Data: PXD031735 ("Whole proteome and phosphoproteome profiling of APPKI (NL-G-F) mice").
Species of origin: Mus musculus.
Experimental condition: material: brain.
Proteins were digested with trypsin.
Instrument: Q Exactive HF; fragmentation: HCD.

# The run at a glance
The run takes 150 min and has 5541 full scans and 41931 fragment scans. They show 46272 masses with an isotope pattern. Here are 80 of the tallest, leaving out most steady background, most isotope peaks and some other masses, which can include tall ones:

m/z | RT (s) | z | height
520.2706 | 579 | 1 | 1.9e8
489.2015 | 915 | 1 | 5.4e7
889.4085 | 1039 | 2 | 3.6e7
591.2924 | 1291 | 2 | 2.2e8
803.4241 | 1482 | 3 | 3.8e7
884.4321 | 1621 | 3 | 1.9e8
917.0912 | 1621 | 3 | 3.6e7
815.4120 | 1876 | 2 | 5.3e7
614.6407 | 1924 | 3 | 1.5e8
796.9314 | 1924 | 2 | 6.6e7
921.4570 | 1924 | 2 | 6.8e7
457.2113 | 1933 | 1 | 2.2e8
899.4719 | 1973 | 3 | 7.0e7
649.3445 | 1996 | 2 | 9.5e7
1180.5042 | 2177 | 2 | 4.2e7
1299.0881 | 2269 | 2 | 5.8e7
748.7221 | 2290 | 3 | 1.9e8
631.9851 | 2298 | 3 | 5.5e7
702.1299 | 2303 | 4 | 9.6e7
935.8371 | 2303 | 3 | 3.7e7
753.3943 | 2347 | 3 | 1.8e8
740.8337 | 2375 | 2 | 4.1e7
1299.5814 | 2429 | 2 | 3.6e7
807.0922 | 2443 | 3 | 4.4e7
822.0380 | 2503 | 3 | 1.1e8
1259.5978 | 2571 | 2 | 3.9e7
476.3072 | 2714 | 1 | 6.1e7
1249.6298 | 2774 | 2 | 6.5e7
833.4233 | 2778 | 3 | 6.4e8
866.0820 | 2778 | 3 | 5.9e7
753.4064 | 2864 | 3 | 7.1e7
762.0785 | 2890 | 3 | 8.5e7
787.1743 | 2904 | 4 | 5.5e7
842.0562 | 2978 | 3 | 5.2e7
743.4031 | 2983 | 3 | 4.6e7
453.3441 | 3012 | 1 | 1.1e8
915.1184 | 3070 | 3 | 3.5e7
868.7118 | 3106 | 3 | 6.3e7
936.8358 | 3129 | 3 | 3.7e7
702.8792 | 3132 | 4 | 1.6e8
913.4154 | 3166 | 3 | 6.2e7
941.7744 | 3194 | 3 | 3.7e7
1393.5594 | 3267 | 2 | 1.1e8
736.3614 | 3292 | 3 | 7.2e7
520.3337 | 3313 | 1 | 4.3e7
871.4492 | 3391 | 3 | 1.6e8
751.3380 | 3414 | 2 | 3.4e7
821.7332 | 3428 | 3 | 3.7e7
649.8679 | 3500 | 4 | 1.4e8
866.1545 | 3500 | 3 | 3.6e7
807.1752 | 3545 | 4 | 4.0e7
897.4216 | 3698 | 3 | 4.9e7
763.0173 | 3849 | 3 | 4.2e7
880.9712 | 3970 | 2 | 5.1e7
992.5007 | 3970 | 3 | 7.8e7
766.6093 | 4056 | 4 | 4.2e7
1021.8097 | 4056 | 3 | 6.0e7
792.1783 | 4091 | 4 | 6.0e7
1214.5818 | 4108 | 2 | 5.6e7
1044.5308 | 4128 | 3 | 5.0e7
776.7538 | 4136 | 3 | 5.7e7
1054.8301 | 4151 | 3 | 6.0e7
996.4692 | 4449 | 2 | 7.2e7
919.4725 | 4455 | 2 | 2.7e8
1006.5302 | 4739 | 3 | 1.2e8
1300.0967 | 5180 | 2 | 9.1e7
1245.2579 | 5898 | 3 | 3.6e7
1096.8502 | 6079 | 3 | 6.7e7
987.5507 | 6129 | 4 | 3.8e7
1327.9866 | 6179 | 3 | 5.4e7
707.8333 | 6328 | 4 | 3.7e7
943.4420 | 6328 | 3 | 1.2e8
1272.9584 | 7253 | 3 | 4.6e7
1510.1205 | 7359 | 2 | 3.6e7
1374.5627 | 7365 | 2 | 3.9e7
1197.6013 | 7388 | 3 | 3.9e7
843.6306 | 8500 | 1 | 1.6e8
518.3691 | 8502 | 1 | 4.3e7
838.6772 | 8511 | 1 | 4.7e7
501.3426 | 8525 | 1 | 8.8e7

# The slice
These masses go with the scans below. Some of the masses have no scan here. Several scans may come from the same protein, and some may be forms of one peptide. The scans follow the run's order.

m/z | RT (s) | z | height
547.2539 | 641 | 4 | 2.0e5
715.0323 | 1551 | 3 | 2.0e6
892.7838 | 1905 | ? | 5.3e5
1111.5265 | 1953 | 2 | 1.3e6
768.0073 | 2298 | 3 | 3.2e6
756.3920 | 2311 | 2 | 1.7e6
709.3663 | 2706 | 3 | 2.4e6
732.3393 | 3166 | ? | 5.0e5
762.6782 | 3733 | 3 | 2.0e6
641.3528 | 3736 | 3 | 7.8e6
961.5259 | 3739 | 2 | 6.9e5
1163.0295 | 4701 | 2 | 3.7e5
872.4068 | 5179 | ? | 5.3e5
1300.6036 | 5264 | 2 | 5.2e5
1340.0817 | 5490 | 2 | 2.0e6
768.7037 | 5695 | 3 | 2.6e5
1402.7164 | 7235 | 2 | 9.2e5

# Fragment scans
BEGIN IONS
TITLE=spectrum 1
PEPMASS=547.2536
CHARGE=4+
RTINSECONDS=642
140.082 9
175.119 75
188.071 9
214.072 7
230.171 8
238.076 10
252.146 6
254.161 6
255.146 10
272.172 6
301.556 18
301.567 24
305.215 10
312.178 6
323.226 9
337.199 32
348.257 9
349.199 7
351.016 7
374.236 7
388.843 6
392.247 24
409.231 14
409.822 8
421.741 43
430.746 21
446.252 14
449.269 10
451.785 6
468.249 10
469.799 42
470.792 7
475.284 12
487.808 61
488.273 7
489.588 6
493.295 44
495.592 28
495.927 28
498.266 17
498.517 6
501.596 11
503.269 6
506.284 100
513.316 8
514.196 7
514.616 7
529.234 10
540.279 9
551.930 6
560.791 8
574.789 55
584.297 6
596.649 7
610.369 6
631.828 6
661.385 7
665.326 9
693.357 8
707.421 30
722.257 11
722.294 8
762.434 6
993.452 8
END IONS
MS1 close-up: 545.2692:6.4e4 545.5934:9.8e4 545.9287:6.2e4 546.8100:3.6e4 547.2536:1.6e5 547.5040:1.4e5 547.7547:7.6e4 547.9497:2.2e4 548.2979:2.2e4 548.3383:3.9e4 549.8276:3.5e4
Candidate sequences: {"[+304.2071]-STPATC[+58.0055]RS[+79.9663]PRT[+79.9663]PPHR": "90%"}
Protein: UBX domain-containing protein 2B (Ubxn2b, Q0KL01)
Fragment assignments:
mz,ion
175.119,y1
305.215,tag ion
312.178,y2
392.247,b1
409.231,y3
421.741,y7-H3PO4++
475.284,b2-H2O
488.273,y4-H2O
493.295,b2
506.284,y4
540.279,b7++
574.789,b8-H3PO4++
661.385,b4
762.434,b5

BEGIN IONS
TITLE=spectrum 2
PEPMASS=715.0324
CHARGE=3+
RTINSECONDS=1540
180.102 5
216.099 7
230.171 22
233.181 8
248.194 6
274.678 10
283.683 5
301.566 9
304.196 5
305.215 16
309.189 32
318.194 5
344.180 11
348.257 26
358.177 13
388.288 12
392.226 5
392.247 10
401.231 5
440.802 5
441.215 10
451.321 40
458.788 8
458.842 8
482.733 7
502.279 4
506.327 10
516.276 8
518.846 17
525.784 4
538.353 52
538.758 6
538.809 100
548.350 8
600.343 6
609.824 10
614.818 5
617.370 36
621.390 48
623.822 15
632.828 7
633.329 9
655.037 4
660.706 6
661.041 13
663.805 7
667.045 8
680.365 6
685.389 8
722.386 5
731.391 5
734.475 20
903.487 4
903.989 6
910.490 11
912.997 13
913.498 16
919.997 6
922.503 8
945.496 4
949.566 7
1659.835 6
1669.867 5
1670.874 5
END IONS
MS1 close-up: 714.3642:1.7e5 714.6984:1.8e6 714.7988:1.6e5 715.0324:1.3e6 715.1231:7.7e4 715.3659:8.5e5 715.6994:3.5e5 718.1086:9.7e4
Candidate sequences: {"(+304.21)-SRS(+79.97)PSTESQLM(+15.99)SK(+304.21) as its M+1 isotope": "95%"}
Protein: Beta-adducin (Add2, Q9QYB8)
Fragment assignments:
mz,ion
274.678,b2++
305.215,tag ion
309.189,b3-H3PO4++
358.177,b3++
392.247,b1
401.231,b5-H3PO4++
441.215,b5-H2O++
451.321,y1
516.276,b7-H3PO4++
538.353,y2
548.350,b2
617.370,b3-H3PO4
621.390,y3-CH4SO
623.822,b9-H3PO4++
663.805,b9-H2O++
680.365,b10-H3PO4++
685.389,y3
734.475,y4-CH4SO
949.566,y6-CH4SO

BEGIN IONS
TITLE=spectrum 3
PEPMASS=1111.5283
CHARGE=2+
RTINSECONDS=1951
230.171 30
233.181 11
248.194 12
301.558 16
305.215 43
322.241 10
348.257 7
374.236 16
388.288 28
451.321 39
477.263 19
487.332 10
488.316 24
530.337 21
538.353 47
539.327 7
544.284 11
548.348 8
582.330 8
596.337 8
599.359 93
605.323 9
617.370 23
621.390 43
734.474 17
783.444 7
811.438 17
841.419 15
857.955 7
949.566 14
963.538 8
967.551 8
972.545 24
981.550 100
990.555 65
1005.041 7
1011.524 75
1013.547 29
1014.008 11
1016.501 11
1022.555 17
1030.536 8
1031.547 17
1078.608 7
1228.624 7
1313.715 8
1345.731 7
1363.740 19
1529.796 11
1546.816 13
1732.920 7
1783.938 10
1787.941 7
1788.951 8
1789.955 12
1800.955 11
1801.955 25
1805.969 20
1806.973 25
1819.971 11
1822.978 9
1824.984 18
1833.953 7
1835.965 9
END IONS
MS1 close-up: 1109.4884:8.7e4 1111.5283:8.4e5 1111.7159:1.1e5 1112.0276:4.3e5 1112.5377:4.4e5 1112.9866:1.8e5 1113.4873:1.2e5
Candidate sequences: {"(+304.21)-SRS(+79.97)PSTES(+79.97)QLM(+15.99)SK(+304.21)": "35%", "(+304.21)-SRS(+79.97)PS(+79.97)TESQLM(+15.99)SK(+304.21)": "20%", "(+304.21)-SRS(+79.97)PST(+79.97)ESQLM(+15.99)SK(+304.21)": "15%", "(+304.21)-S(+79.97)RSPSTES(+79.97)QLM(+15.99)SK(+304.21)": "5%", "something else": "25%"}
Too few site-determining ions to place the modification firmly.
Protein: Beta-adducin (Add2, Q9QYB8), if the peptide is right
Fragment assignments for the leading candidate:
mz,ion
305.215,tag ion
451.321,y1
530.337,b2-H2O
538.353,y2
548.348,b2
617.370,b3-H3PO4
621.390,y3-CH4SO
734.474,y4-CH4SO
1031.547,b7-H3PO4

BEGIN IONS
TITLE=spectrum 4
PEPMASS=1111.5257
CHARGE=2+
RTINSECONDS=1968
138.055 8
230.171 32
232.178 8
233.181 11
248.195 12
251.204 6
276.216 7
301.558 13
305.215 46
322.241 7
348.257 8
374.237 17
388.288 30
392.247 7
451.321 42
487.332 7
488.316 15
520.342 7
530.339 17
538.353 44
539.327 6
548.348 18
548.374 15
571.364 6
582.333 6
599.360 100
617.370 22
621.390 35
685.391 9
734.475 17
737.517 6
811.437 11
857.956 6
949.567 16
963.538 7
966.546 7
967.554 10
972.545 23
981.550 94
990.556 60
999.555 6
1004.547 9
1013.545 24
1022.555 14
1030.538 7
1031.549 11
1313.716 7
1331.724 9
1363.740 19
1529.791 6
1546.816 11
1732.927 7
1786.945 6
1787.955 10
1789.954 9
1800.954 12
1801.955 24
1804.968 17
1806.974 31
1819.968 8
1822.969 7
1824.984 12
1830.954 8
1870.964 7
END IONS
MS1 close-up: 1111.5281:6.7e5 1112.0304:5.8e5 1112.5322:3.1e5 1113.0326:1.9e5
Candidate sequences: {"(+304.21)-SRS(+79.97)PSTES(+79.97)QLM(+15.99)SK(+304.21)": "80%", "(+304.21)-SRSPS(+79.97)TES(+79.97)QLM(+15.99)SK(+304.21)": "5%", "something else": "15%"}
Too few site-determining ions to place the modification firmly.
Protein: Beta-adducin (Add2, Q9QYB8)
Fragment assignments for the leading candidate:
mz,ion
305.215,tag ion
392.247,b1
451.321,y1
520.342,y2-H2O
530.339,b2-H2O
538.353,y2
548.348,b2
617.370,b3-H3PO4
621.390,y3-CH4SO
685.391,y3
734.475,y4-CH4SO
1031.549,b7-H3PO4

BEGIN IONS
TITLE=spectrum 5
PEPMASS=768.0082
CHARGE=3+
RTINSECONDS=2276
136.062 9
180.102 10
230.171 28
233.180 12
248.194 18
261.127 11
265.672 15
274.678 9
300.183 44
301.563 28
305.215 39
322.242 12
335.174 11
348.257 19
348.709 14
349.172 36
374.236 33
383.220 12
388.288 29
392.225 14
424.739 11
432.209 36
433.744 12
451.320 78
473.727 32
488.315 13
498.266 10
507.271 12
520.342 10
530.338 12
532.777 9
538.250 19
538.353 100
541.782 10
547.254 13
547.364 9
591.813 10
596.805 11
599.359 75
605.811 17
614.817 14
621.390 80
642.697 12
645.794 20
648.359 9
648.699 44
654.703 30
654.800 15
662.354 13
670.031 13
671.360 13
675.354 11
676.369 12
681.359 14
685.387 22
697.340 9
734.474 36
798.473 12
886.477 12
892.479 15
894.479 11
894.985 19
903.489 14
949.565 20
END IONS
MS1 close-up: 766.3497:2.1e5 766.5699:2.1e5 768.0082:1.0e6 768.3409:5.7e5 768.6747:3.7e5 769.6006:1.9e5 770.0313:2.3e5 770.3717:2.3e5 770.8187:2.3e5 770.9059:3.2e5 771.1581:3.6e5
Candidate sequences: {"(+304.21)-S(+79.97)RS(+79.97)PSTES(+79.97)QLM(+15.99)SK(+304.21)": "25%", "(+304.21)-S(+79.97)RS(+79.97)PS(+79.97)TESQLM(+15.99)SK(+304.21)": "25%", "(+304.21)-S(+79.97)RS(+79.97)PST(+79.97)ESQLM(+15.99)SK(+304.21)": "20%", "something else": "30%"}
Too few site-determining ions to place the modification firmly.
Protein: Beta-adducin (Add2, Q9QYB8), if the peptide is right
Fragment assignments for the leading candidate:
mz,ion
265.672,b2-H3PO4++
305.215,tag ion
349.172,b3-H3PO4++
451.320,y1
520.342,y2-H2O
530.338,b2-H3PO4
538.353,y2
621.390,y3-CH4SO
685.387,y3
697.340,b3-H3PO4
734.474,y4-CH4SO
798.473,y4

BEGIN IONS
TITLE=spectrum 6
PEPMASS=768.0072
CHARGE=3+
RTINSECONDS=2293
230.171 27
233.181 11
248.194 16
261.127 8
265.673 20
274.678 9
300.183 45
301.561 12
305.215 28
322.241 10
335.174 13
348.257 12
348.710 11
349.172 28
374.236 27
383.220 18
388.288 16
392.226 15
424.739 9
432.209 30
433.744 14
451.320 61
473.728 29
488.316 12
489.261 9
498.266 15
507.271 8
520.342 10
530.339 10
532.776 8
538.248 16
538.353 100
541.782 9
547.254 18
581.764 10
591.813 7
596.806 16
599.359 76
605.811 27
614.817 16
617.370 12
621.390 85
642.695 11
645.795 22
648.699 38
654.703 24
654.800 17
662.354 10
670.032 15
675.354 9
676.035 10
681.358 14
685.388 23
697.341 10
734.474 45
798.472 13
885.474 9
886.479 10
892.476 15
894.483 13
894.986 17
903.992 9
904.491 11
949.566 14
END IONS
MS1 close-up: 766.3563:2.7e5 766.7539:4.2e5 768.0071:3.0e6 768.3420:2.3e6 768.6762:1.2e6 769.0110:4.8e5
Candidate sequences: {"(+304.21)-S(+79.97)RS(+79.97)PSTES(+79.97)QLM(+15.99)SK(+304.21)": "45%", "(+304.21)-S(+79.97)RS(+79.97)PS(+79.97)TESQLM(+15.99)SK(+304.21)": "20%", "(+304.21)-S(+79.97)RS(+79.97)PST(+79.97)ESQLM(+15.99)SK(+304.21)": "20%"}
Too few site-determining ions to place the modification firmly.
Protein: Beta-adducin (Add2, Q9QYB8)
Fragment assignments for the leading candidate:
mz,ion
265.673,b2-H3PO4++
305.215,tag ion
349.172,b3-H3PO4++
451.320,y1
520.342,y2-H2O
530.339,b2-H3PO4
538.353,y2
621.390,y3-CH4SO
685.388,y3
697.341,b3-H3PO4
734.474,y4-CH4SO
798.472,y4

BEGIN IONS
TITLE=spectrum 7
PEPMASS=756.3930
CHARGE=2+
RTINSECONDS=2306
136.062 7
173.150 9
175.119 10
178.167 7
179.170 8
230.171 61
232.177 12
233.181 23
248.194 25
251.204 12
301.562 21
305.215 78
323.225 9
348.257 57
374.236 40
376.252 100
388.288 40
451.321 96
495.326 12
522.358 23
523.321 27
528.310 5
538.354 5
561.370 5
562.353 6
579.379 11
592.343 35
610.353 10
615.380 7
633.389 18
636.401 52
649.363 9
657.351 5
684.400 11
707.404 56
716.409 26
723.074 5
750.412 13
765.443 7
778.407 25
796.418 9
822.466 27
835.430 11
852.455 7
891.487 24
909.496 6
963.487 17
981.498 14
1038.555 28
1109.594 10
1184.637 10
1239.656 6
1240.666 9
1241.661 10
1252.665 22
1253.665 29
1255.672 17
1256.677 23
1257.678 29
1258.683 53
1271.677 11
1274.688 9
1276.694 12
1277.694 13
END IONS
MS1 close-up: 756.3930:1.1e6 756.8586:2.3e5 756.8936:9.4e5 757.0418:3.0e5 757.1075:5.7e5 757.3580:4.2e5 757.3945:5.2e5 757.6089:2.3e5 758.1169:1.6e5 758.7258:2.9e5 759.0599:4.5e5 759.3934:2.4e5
Candidate sequences: {"(+304.21)-AFS(+79.97)GEGQK(+304.21)": "99%"}
Protein: UBX domain-containing protein 2B (Ubxn2b, Q0KL01)
Fragment assignments:
mz,ion
305.215,tag ion
348.257,a1
376.252,b1
451.321,y1
495.326,a2
523.321,b2
561.370,y2-H2O
562.353,y2-NH3
579.379,y2
592.343,b3-H3PO4
636.401,y3
649.363,b4-H3PO4
707.404,prec-H3PO4++
765.443,y4
778.407,b5-H3PO4
822.466,y5
835.430,b6-H3PO4
891.487,y6-H3PO4
963.487,b7-H3PO4
1038.555,y7-H3PO4

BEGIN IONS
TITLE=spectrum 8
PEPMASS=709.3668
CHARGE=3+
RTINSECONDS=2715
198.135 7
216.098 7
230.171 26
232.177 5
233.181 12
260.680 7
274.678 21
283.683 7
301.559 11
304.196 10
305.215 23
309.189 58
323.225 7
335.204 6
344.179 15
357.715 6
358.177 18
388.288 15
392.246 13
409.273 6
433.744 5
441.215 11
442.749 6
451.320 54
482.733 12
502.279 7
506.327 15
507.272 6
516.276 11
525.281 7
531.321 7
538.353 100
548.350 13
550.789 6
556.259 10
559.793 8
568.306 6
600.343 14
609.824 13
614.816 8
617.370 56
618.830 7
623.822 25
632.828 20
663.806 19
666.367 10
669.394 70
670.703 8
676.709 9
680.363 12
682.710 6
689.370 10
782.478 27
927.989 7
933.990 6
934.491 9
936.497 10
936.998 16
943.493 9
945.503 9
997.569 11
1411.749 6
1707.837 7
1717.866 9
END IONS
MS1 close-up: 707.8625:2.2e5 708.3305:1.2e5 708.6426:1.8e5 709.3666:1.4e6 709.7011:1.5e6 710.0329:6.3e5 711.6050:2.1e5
Candidate sequences: {"(+304.21)-SRS(+79.97)PSTESQLMSK(+304.21)": "99%"}
Protein: Beta-adducin (Add2, Q9QYB8)
Fragment assignments:
mz,ion
216.098,SQ internal
274.678,b2++
305.215,tag ion
309.189,b3-H3PO4++
335.204,y3++
357.715,b4-H3PO4++
358.177,b3++
392.246,b1
441.215,b5-H2O++
451.320,y1
516.276,b7-H3PO4++
531.321,b2-NH3
538.353,y2
548.350,b2
556.259,b7-H2O++
559.793,b8-H3PO4++
617.370,b3-H3PO4
623.822,b9-H3PO4++
663.806,b9-H2O++
669.394,y3
676.709,prec-H3PO4+++
680.363,b10-H3PO4++
782.478,y4
997.569,y6
1411.749,y10

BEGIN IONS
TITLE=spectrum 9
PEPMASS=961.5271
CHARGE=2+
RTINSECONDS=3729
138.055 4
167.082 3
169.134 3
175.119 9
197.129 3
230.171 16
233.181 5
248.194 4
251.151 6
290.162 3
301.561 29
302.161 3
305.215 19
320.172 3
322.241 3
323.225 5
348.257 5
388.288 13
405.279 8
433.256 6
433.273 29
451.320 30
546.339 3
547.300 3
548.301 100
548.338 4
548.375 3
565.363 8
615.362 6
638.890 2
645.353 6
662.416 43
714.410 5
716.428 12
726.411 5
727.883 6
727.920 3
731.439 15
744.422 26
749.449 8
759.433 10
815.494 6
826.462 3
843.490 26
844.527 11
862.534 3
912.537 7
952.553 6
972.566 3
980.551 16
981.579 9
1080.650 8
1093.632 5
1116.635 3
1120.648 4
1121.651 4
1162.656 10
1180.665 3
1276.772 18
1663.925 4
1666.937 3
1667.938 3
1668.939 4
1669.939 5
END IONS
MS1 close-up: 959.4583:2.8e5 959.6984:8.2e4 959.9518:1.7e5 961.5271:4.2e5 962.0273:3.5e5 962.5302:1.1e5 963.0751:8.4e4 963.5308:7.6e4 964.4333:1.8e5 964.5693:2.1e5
Candidate sequences: {"(+304.21)-QDPVVHLS(+79.97)PNK(+304.21)": "99%"}
Protein: Signal-induced proliferation-associated 1-like protein 1 (Sipa1l1, Q8C0T5)
Fragment assignments:
mz,ion
169.134,PV-CO internal
197.129,PV internal
251.151,HL internal
305.215,tag ion
405.279,a1
433.256,PVVH internal
433.273,b1
451.320,y1
546.339,PVVHL internal
548.301,b2
548.338,y2-NH3
565.363,y2
638.890,y9-H3PO4++
645.353,b3
662.416,y3
716.428,a4
726.411,b4-H2O
731.439,y4-H3PO4
744.422,b4
815.494,a5
826.462,b5-NH3
843.490,b5
844.527,y5-H3PO4
912.537,prec-H3PO4++
952.553,a6
980.551,b6
981.579,y6-H3PO4
1080.650,y7-H3PO4
1093.632,b7
1162.656,b8-H3PO4
1276.772,y9-H3PO4

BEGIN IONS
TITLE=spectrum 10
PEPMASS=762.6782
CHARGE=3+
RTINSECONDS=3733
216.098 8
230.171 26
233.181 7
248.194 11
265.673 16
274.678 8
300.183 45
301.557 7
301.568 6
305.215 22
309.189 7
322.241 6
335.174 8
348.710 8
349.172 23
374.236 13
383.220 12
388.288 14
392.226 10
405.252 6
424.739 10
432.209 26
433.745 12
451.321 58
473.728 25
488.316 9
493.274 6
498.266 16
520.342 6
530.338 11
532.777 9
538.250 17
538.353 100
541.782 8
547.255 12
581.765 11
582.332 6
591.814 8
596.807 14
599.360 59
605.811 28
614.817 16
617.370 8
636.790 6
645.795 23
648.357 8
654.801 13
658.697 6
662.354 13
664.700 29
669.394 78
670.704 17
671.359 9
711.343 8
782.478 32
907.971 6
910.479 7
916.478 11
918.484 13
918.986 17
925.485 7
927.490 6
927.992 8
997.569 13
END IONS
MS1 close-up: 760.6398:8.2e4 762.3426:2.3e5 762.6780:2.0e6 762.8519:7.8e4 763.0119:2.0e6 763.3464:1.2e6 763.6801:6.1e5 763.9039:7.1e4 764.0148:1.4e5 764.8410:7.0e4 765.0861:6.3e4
Candidate sequences: {"(+304.21)-S(+79.97)RSPS(+79.97)T(+79.97)ESQLMSK(+304.21)": "35%", "(+304.21)-S(+79.97)RS(+79.97)PS(+79.97)TESQLMSK(+304.21)": "25%", "(+304.21)-S(+79.97)RS(+79.97)PST(+79.97)ESQLMSK(+304.21)": "20%", "(+304.21)-SRS(+79.97)PS(+79.97)T(+79.97)ESQLMSK(+304.21)": "10%", "something else": "10%"}
Too few site-determining ions to place the modification firmly.
Protein: Beta-adducin (Add2, Q9QYB8)
Fragment assignments for the leading candidate:
mz,ion
265.673,b2-H3PO4++
305.215,tag ion
309.189,b3-H3PO4++
349.172,b3-H2O++
451.321,y1
520.342,y2-H2O
530.338,b2-H3PO4
538.353,y2
617.370,b3-H3PO4
669.394,y3
782.478,y4
997.569,y6

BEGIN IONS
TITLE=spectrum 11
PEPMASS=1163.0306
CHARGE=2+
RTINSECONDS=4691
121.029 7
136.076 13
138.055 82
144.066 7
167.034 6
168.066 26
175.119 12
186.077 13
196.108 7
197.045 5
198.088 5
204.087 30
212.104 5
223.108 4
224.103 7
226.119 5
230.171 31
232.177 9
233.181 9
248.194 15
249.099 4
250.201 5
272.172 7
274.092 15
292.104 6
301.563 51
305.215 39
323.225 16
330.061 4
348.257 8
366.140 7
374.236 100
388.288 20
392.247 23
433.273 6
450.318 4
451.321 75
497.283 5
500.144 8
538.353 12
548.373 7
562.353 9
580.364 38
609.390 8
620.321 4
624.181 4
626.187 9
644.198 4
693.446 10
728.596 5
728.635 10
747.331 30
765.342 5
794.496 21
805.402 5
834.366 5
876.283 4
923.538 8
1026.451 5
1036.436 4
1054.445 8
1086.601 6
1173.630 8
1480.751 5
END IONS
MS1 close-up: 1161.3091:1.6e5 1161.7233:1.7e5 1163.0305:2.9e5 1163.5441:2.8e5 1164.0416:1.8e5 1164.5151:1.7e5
Candidate sequences: {"[+304.2071]-S[+79.9663]PC[+58.0055]DSGYSYETIEK[+304.2071]": "70%", "[+304.2071]-SPC[+58.0055]DS[+79.9663]GYSYETIEK[+304.2071]": "15%"}
Too few site-determining ions to place the modification firmly.
Protein: Microtubule-associated protein 1B (Map1b, P14873)
Fragment assignments for the leading candidate:
mz,ion
136.076,immonium Y
305.215,tag ion
451.321,y1
562.353,y2-H2O
580.364,y2
693.446,y3
747.331,b4-H3PO4
794.496,y4
834.366,b5-H3PO4
923.538,y5
1054.445,b7-H3PO4
1086.601,y6
1173.630,y7
1480.751,y10

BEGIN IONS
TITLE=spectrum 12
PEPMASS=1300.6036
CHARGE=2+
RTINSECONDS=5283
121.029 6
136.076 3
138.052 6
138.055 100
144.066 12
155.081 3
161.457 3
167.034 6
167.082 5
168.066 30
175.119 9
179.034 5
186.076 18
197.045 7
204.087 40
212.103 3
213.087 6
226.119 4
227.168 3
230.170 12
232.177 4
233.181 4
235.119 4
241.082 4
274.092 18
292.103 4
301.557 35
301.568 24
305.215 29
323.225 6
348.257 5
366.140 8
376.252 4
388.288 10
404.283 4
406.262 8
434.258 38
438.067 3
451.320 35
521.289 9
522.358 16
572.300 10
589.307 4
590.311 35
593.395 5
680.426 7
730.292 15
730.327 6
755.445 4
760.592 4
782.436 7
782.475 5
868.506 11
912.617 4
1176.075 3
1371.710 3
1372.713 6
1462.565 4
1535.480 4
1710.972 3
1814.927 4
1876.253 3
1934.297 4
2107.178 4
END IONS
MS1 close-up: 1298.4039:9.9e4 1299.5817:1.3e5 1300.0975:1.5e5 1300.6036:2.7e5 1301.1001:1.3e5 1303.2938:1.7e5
Candidate sequences: {"(+304.21)-ESS(+79.97)PLYS(+79.97)PGFSDSTSAAK(+304.21) as its M+1 isotope": "70%", "(+304.21)-ESS(+79.97)PLY(+79.97)SPGFSDSTSAAK(+304.21) as its M+1 isotope": "10%", "(+304.21)-ESSPLY(+79.97)S(+79.97)PGFSDSTSAAK(+304.21) as its M+1 isotope": "10%"}
Too few site-determining ions to place the modification firmly.
Protein: Microtubule-associated protein 1B (Map1b, P14873)
Fragment assignments for the leading candidate:
mz,ion
136.076,immonium Y
305.215,tag ion
406.262,a1
434.258,b1
451.320,y1
521.289,b2
522.358,y2
590.311,b3-H3PO4
593.395,y3
680.426,y4
868.506,y6
1371.710,y11
1372.713,y11 13C

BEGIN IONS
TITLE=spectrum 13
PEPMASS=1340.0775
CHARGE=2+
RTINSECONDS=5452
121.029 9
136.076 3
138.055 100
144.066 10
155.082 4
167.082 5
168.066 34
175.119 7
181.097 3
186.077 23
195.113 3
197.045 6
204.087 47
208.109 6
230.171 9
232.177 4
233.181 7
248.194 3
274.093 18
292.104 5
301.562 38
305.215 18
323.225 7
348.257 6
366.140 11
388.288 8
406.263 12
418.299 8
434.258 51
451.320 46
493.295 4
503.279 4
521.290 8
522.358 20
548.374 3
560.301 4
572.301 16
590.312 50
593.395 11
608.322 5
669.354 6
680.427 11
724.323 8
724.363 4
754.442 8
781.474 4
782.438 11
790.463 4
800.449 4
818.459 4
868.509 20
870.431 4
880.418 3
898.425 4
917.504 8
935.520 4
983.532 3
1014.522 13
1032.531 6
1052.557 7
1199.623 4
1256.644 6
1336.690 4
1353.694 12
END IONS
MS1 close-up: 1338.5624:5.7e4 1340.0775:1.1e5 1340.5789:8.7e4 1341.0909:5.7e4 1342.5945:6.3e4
Candidate sequences: {"(+304.21)-ESS(+79.97)PLYS(+79.97)PGFS(+79.97)DSTSAAK(+304.21)": "55%", "(+304.21)-ESSPLY(+79.97)S(+79.97)PGFS(+79.97)DSTSAAK(+304.21)": "30%", "(+304.21)-ESS(+79.97)PLY(+79.97)SPGFS(+79.97)DSTSAAK(+304.21)": "10%"}
Too few site-determining ions to place the modification firmly.
Protein: Microtubule-associated protein 1B (Map1b, P14873)
Fragment assignments for the leading candidate:
mz,ion
136.076,immonium Y
305.215,tag ion
406.263,a1
434.258,b1
451.320,y1
493.295,a2
503.279,b2-H2O
521.290,b2
522.358,y2
590.312,b3-H3PO4
593.395,y3
680.427,y4
781.474,y5
800.449,b5-H3PO4
868.509,y6
870.431,a5
880.418,b5-H2O
898.425,b5
983.532,y7
1052.557,y8-H3PO4
1199.623,y9-H3PO4
1256.644,y10-H3PO4
1353.694,y11-H3PO4

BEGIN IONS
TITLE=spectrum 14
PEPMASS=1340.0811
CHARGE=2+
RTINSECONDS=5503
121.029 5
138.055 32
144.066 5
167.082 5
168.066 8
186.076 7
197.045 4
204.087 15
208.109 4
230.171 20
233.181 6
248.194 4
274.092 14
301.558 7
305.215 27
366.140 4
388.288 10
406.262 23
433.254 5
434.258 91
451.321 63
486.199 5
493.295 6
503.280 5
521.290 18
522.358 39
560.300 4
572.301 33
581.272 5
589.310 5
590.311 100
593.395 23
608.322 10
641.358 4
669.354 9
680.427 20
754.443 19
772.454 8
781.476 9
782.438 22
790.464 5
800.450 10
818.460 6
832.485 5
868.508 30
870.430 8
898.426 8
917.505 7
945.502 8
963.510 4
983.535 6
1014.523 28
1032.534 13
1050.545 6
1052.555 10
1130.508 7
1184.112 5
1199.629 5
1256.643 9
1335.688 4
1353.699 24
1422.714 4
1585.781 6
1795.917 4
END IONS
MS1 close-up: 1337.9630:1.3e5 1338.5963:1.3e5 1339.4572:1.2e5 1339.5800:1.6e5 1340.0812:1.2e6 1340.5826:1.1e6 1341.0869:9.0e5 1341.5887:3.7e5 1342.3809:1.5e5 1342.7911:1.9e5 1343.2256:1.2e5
Candidate sequences: {"(+304.21)-ESS(+79.97)PLYS(+79.97)PGFS(+79.97)DSTSAAK(+304.21)": "90%", "(+304.21)-ESSPLY(+79.97)S(+79.97)PGFS(+79.97)DSTSAAK(+304.21)": "5%"}
Too few site-determining ions to place the modification firmly.
Protein: Microtubule-associated protein 1B (Map1b, P14873)
Fragment assignments for the leading candidate:
mz,ion
305.215,tag ion
406.262,a1
434.258,b1
451.321,y1
493.295,a2
503.280,b2-H2O
521.290,b2
522.358,y2
590.311,b3-H3PO4
593.395,y3
680.427,y4
781.476,y5
800.450,b5-H3PO4
868.508,y6
870.430,a5
898.426,b5
963.510,b6-H3PO4
983.535,y7
1052.555,y8-H3PO4
1130.508,b7-H3PO4
1199.629,y9-H3PO4
1256.643,y10-H3PO4
1353.699,y11-H3PO4

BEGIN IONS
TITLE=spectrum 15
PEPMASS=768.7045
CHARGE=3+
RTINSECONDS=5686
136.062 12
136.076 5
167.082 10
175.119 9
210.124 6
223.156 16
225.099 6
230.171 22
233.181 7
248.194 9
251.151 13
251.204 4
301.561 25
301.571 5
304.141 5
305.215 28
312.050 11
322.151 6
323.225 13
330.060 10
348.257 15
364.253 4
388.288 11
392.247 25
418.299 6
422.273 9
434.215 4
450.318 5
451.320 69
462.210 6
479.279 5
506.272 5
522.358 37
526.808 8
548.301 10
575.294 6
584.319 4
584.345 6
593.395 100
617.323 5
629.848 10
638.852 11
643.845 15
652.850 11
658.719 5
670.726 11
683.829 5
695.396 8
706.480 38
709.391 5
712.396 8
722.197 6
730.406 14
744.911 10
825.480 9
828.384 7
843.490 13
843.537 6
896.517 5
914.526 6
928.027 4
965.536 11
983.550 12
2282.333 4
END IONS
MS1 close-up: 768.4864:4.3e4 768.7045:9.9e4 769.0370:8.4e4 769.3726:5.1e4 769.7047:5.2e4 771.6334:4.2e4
Candidate sequences: {"(+304.21)-SSS(+79.97)S(+79.97)LLAS(+79.97)PSHIAAK(+304.21)": "85%", "(+304.21)-SSS(+79.97)S(+79.97)LLASPS(+79.97)HIAAK(+304.21)": "10%"}
Too few site-determining ions to place the modification firmly.
Protein: Extended synaptotagmin-2 (Esyt2, Q3TZZ7)
Fragment assignments for the leading candidate:
mz,ion
304.141,PSH-H2O internal
305.215,tag ion
322.151,PSH internal
364.253,a1
392.247,b1
422.273,y5++
451.320,y1
479.279,b2
506.272,PSHIA internal
522.358,y2
548.301,b3-H3PO4
584.345,y9-H3PO4++
593.395,y3
706.480,y4
828.384,b5-H3PO4
843.537,y5

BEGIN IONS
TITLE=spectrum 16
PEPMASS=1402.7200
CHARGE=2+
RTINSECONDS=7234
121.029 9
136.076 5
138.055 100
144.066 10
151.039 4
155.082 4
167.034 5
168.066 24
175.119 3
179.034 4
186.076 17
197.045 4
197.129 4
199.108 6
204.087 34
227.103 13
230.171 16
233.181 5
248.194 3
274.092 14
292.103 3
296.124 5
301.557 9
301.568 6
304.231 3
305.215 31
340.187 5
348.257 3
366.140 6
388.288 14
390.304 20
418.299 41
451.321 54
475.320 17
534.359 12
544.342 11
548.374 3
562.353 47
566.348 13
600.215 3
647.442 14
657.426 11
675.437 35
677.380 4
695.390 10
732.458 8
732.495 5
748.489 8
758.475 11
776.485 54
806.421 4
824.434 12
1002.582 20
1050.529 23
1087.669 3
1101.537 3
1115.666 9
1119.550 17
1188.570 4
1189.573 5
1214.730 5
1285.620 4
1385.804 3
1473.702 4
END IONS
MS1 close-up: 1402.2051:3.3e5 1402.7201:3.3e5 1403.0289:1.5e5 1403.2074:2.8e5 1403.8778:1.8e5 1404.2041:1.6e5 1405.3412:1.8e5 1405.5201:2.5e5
Candidate sequences: {"(+304.21)-LGSLTPEIVSTPSS(+79.97)PEEEDK(+304.21) as its M+1 isotope": "55%", "(+304.21)-LGSLTPEIVST(+79.97)PSSPEEEDK(+304.21) as its M+1 isotope": "25%", "(+304.21)-LGSLTPEIVS(+79.97)TPSSPEEEDK(+304.21) as its M+1 isotope": "10%", "(+304.21)-LGSLTPEIVSTPS(+79.97)SPEEEDK(+304.21) as its M+1 isotope": "10%"}
Too few site-determining ions to place the modification firmly.
Protein: UBX domain-containing protein 2B (Ubxn2b, Q0KL01)
Fragment assignments for the leading candidate:
mz,ion
199.108,TP internal
227.103,PE internal
305.215,tag ion
340.187,PEI internal
390.304,a1
418.299,b1
451.321,y1
475.320,b2
534.359,a3
544.342,b3-H2O
562.353,b3
566.348,y2
600.215,PEEED internal
647.442,a4
657.426,b4-H2O
675.437,b4
677.380,y3-H2O
695.390,y3
748.489,a5
758.475,b5-H2O
776.485,b5
806.421,y4-H2O
824.434,y4
1002.582,b7
1050.529,y6
1087.669,a8
1115.666,b8
1119.550,y7-H3PO4
1214.730,b9

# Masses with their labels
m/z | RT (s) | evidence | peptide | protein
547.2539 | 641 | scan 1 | [+304.2071]-STPATC[+58.0055]RS[+79.9663]PRT[+79.9663]PPHR | Ubxn2b
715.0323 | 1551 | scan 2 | (+304.21)-SRS(+79.97)PSTESQLM(+15.99)SK(+304.21) as its M+1 isotope | Add2
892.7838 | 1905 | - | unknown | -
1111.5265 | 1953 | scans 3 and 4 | (+304.21)-SRS(+79.97)PSTES(+79.97)QLM(+15.99)SK(+304.21) (site uncertain) | Add2
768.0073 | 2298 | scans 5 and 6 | (+304.21)-S(+79.97)RS(+79.97)PSTES(+79.97)QLM(+15.99)SK(+304.21) (site uncertain) | Add2
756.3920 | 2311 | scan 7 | (+304.21)-AFS(+79.97)GEGQK(+304.21) | Ubxn2b
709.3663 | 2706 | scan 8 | (+304.21)-SRS(+79.97)PSTESQLMSK(+304.21) | Add2
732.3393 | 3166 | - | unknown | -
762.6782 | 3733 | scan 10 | (+304.21)-S(+79.97)RSPS(+79.97)T(+79.97)ESQLMSK(+304.21) (site uncertain) | Add2
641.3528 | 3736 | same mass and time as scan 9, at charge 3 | (+304.21)-QDPVVHLS(+79.97)PNK(+304.21) | Sipa1l1
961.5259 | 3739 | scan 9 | (+304.21)-QDPVVHLS(+79.97)PNK(+304.21) | Sipa1l1
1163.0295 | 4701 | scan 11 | [+304.2071]-S[+79.9663]PC[+58.0055]DSGYSYETIEK[+304.2071] (site uncertain) | Map1b
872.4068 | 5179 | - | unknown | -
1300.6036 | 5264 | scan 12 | (+304.21)-ESS(+79.97)PLYS(+79.97)PGFSDSTSAAK(+304.21) as its M+1 isotope (site uncertain) | Map1b
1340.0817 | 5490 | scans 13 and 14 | (+304.21)-ESS(+79.97)PLYS(+79.97)PGFS(+79.97)DSTSAAK(+304.21) (site uncertain) | Map1b
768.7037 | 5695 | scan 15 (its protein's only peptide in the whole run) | (+304.21)-SSS(+79.97)S(+79.97)LLAS(+79.97)PSHIAAK(+304.21) (site uncertain) | Esyt2 (rests on one peptide)
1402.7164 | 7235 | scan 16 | (+304.21)-LGSLTPEIVSTPSS(+79.97)PEEEDK(+304.21) as its M+1 isotope (site uncertain) | Ubxn2b

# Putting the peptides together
- Scans 1, 7 and 16: 3 peptides of UBX domain-containing protein 2B (Ubxn2b, Q0KL01). These scans cover residues 49-63 and 214-241 of its 331 residues.
- Scans 11, 12, 13 and 14: 2 peptides of Microtubule-associated protein 1B (Map1b, P14873). These scans cover residues 1787-1804 and 1911-1924 of its 2464 residues.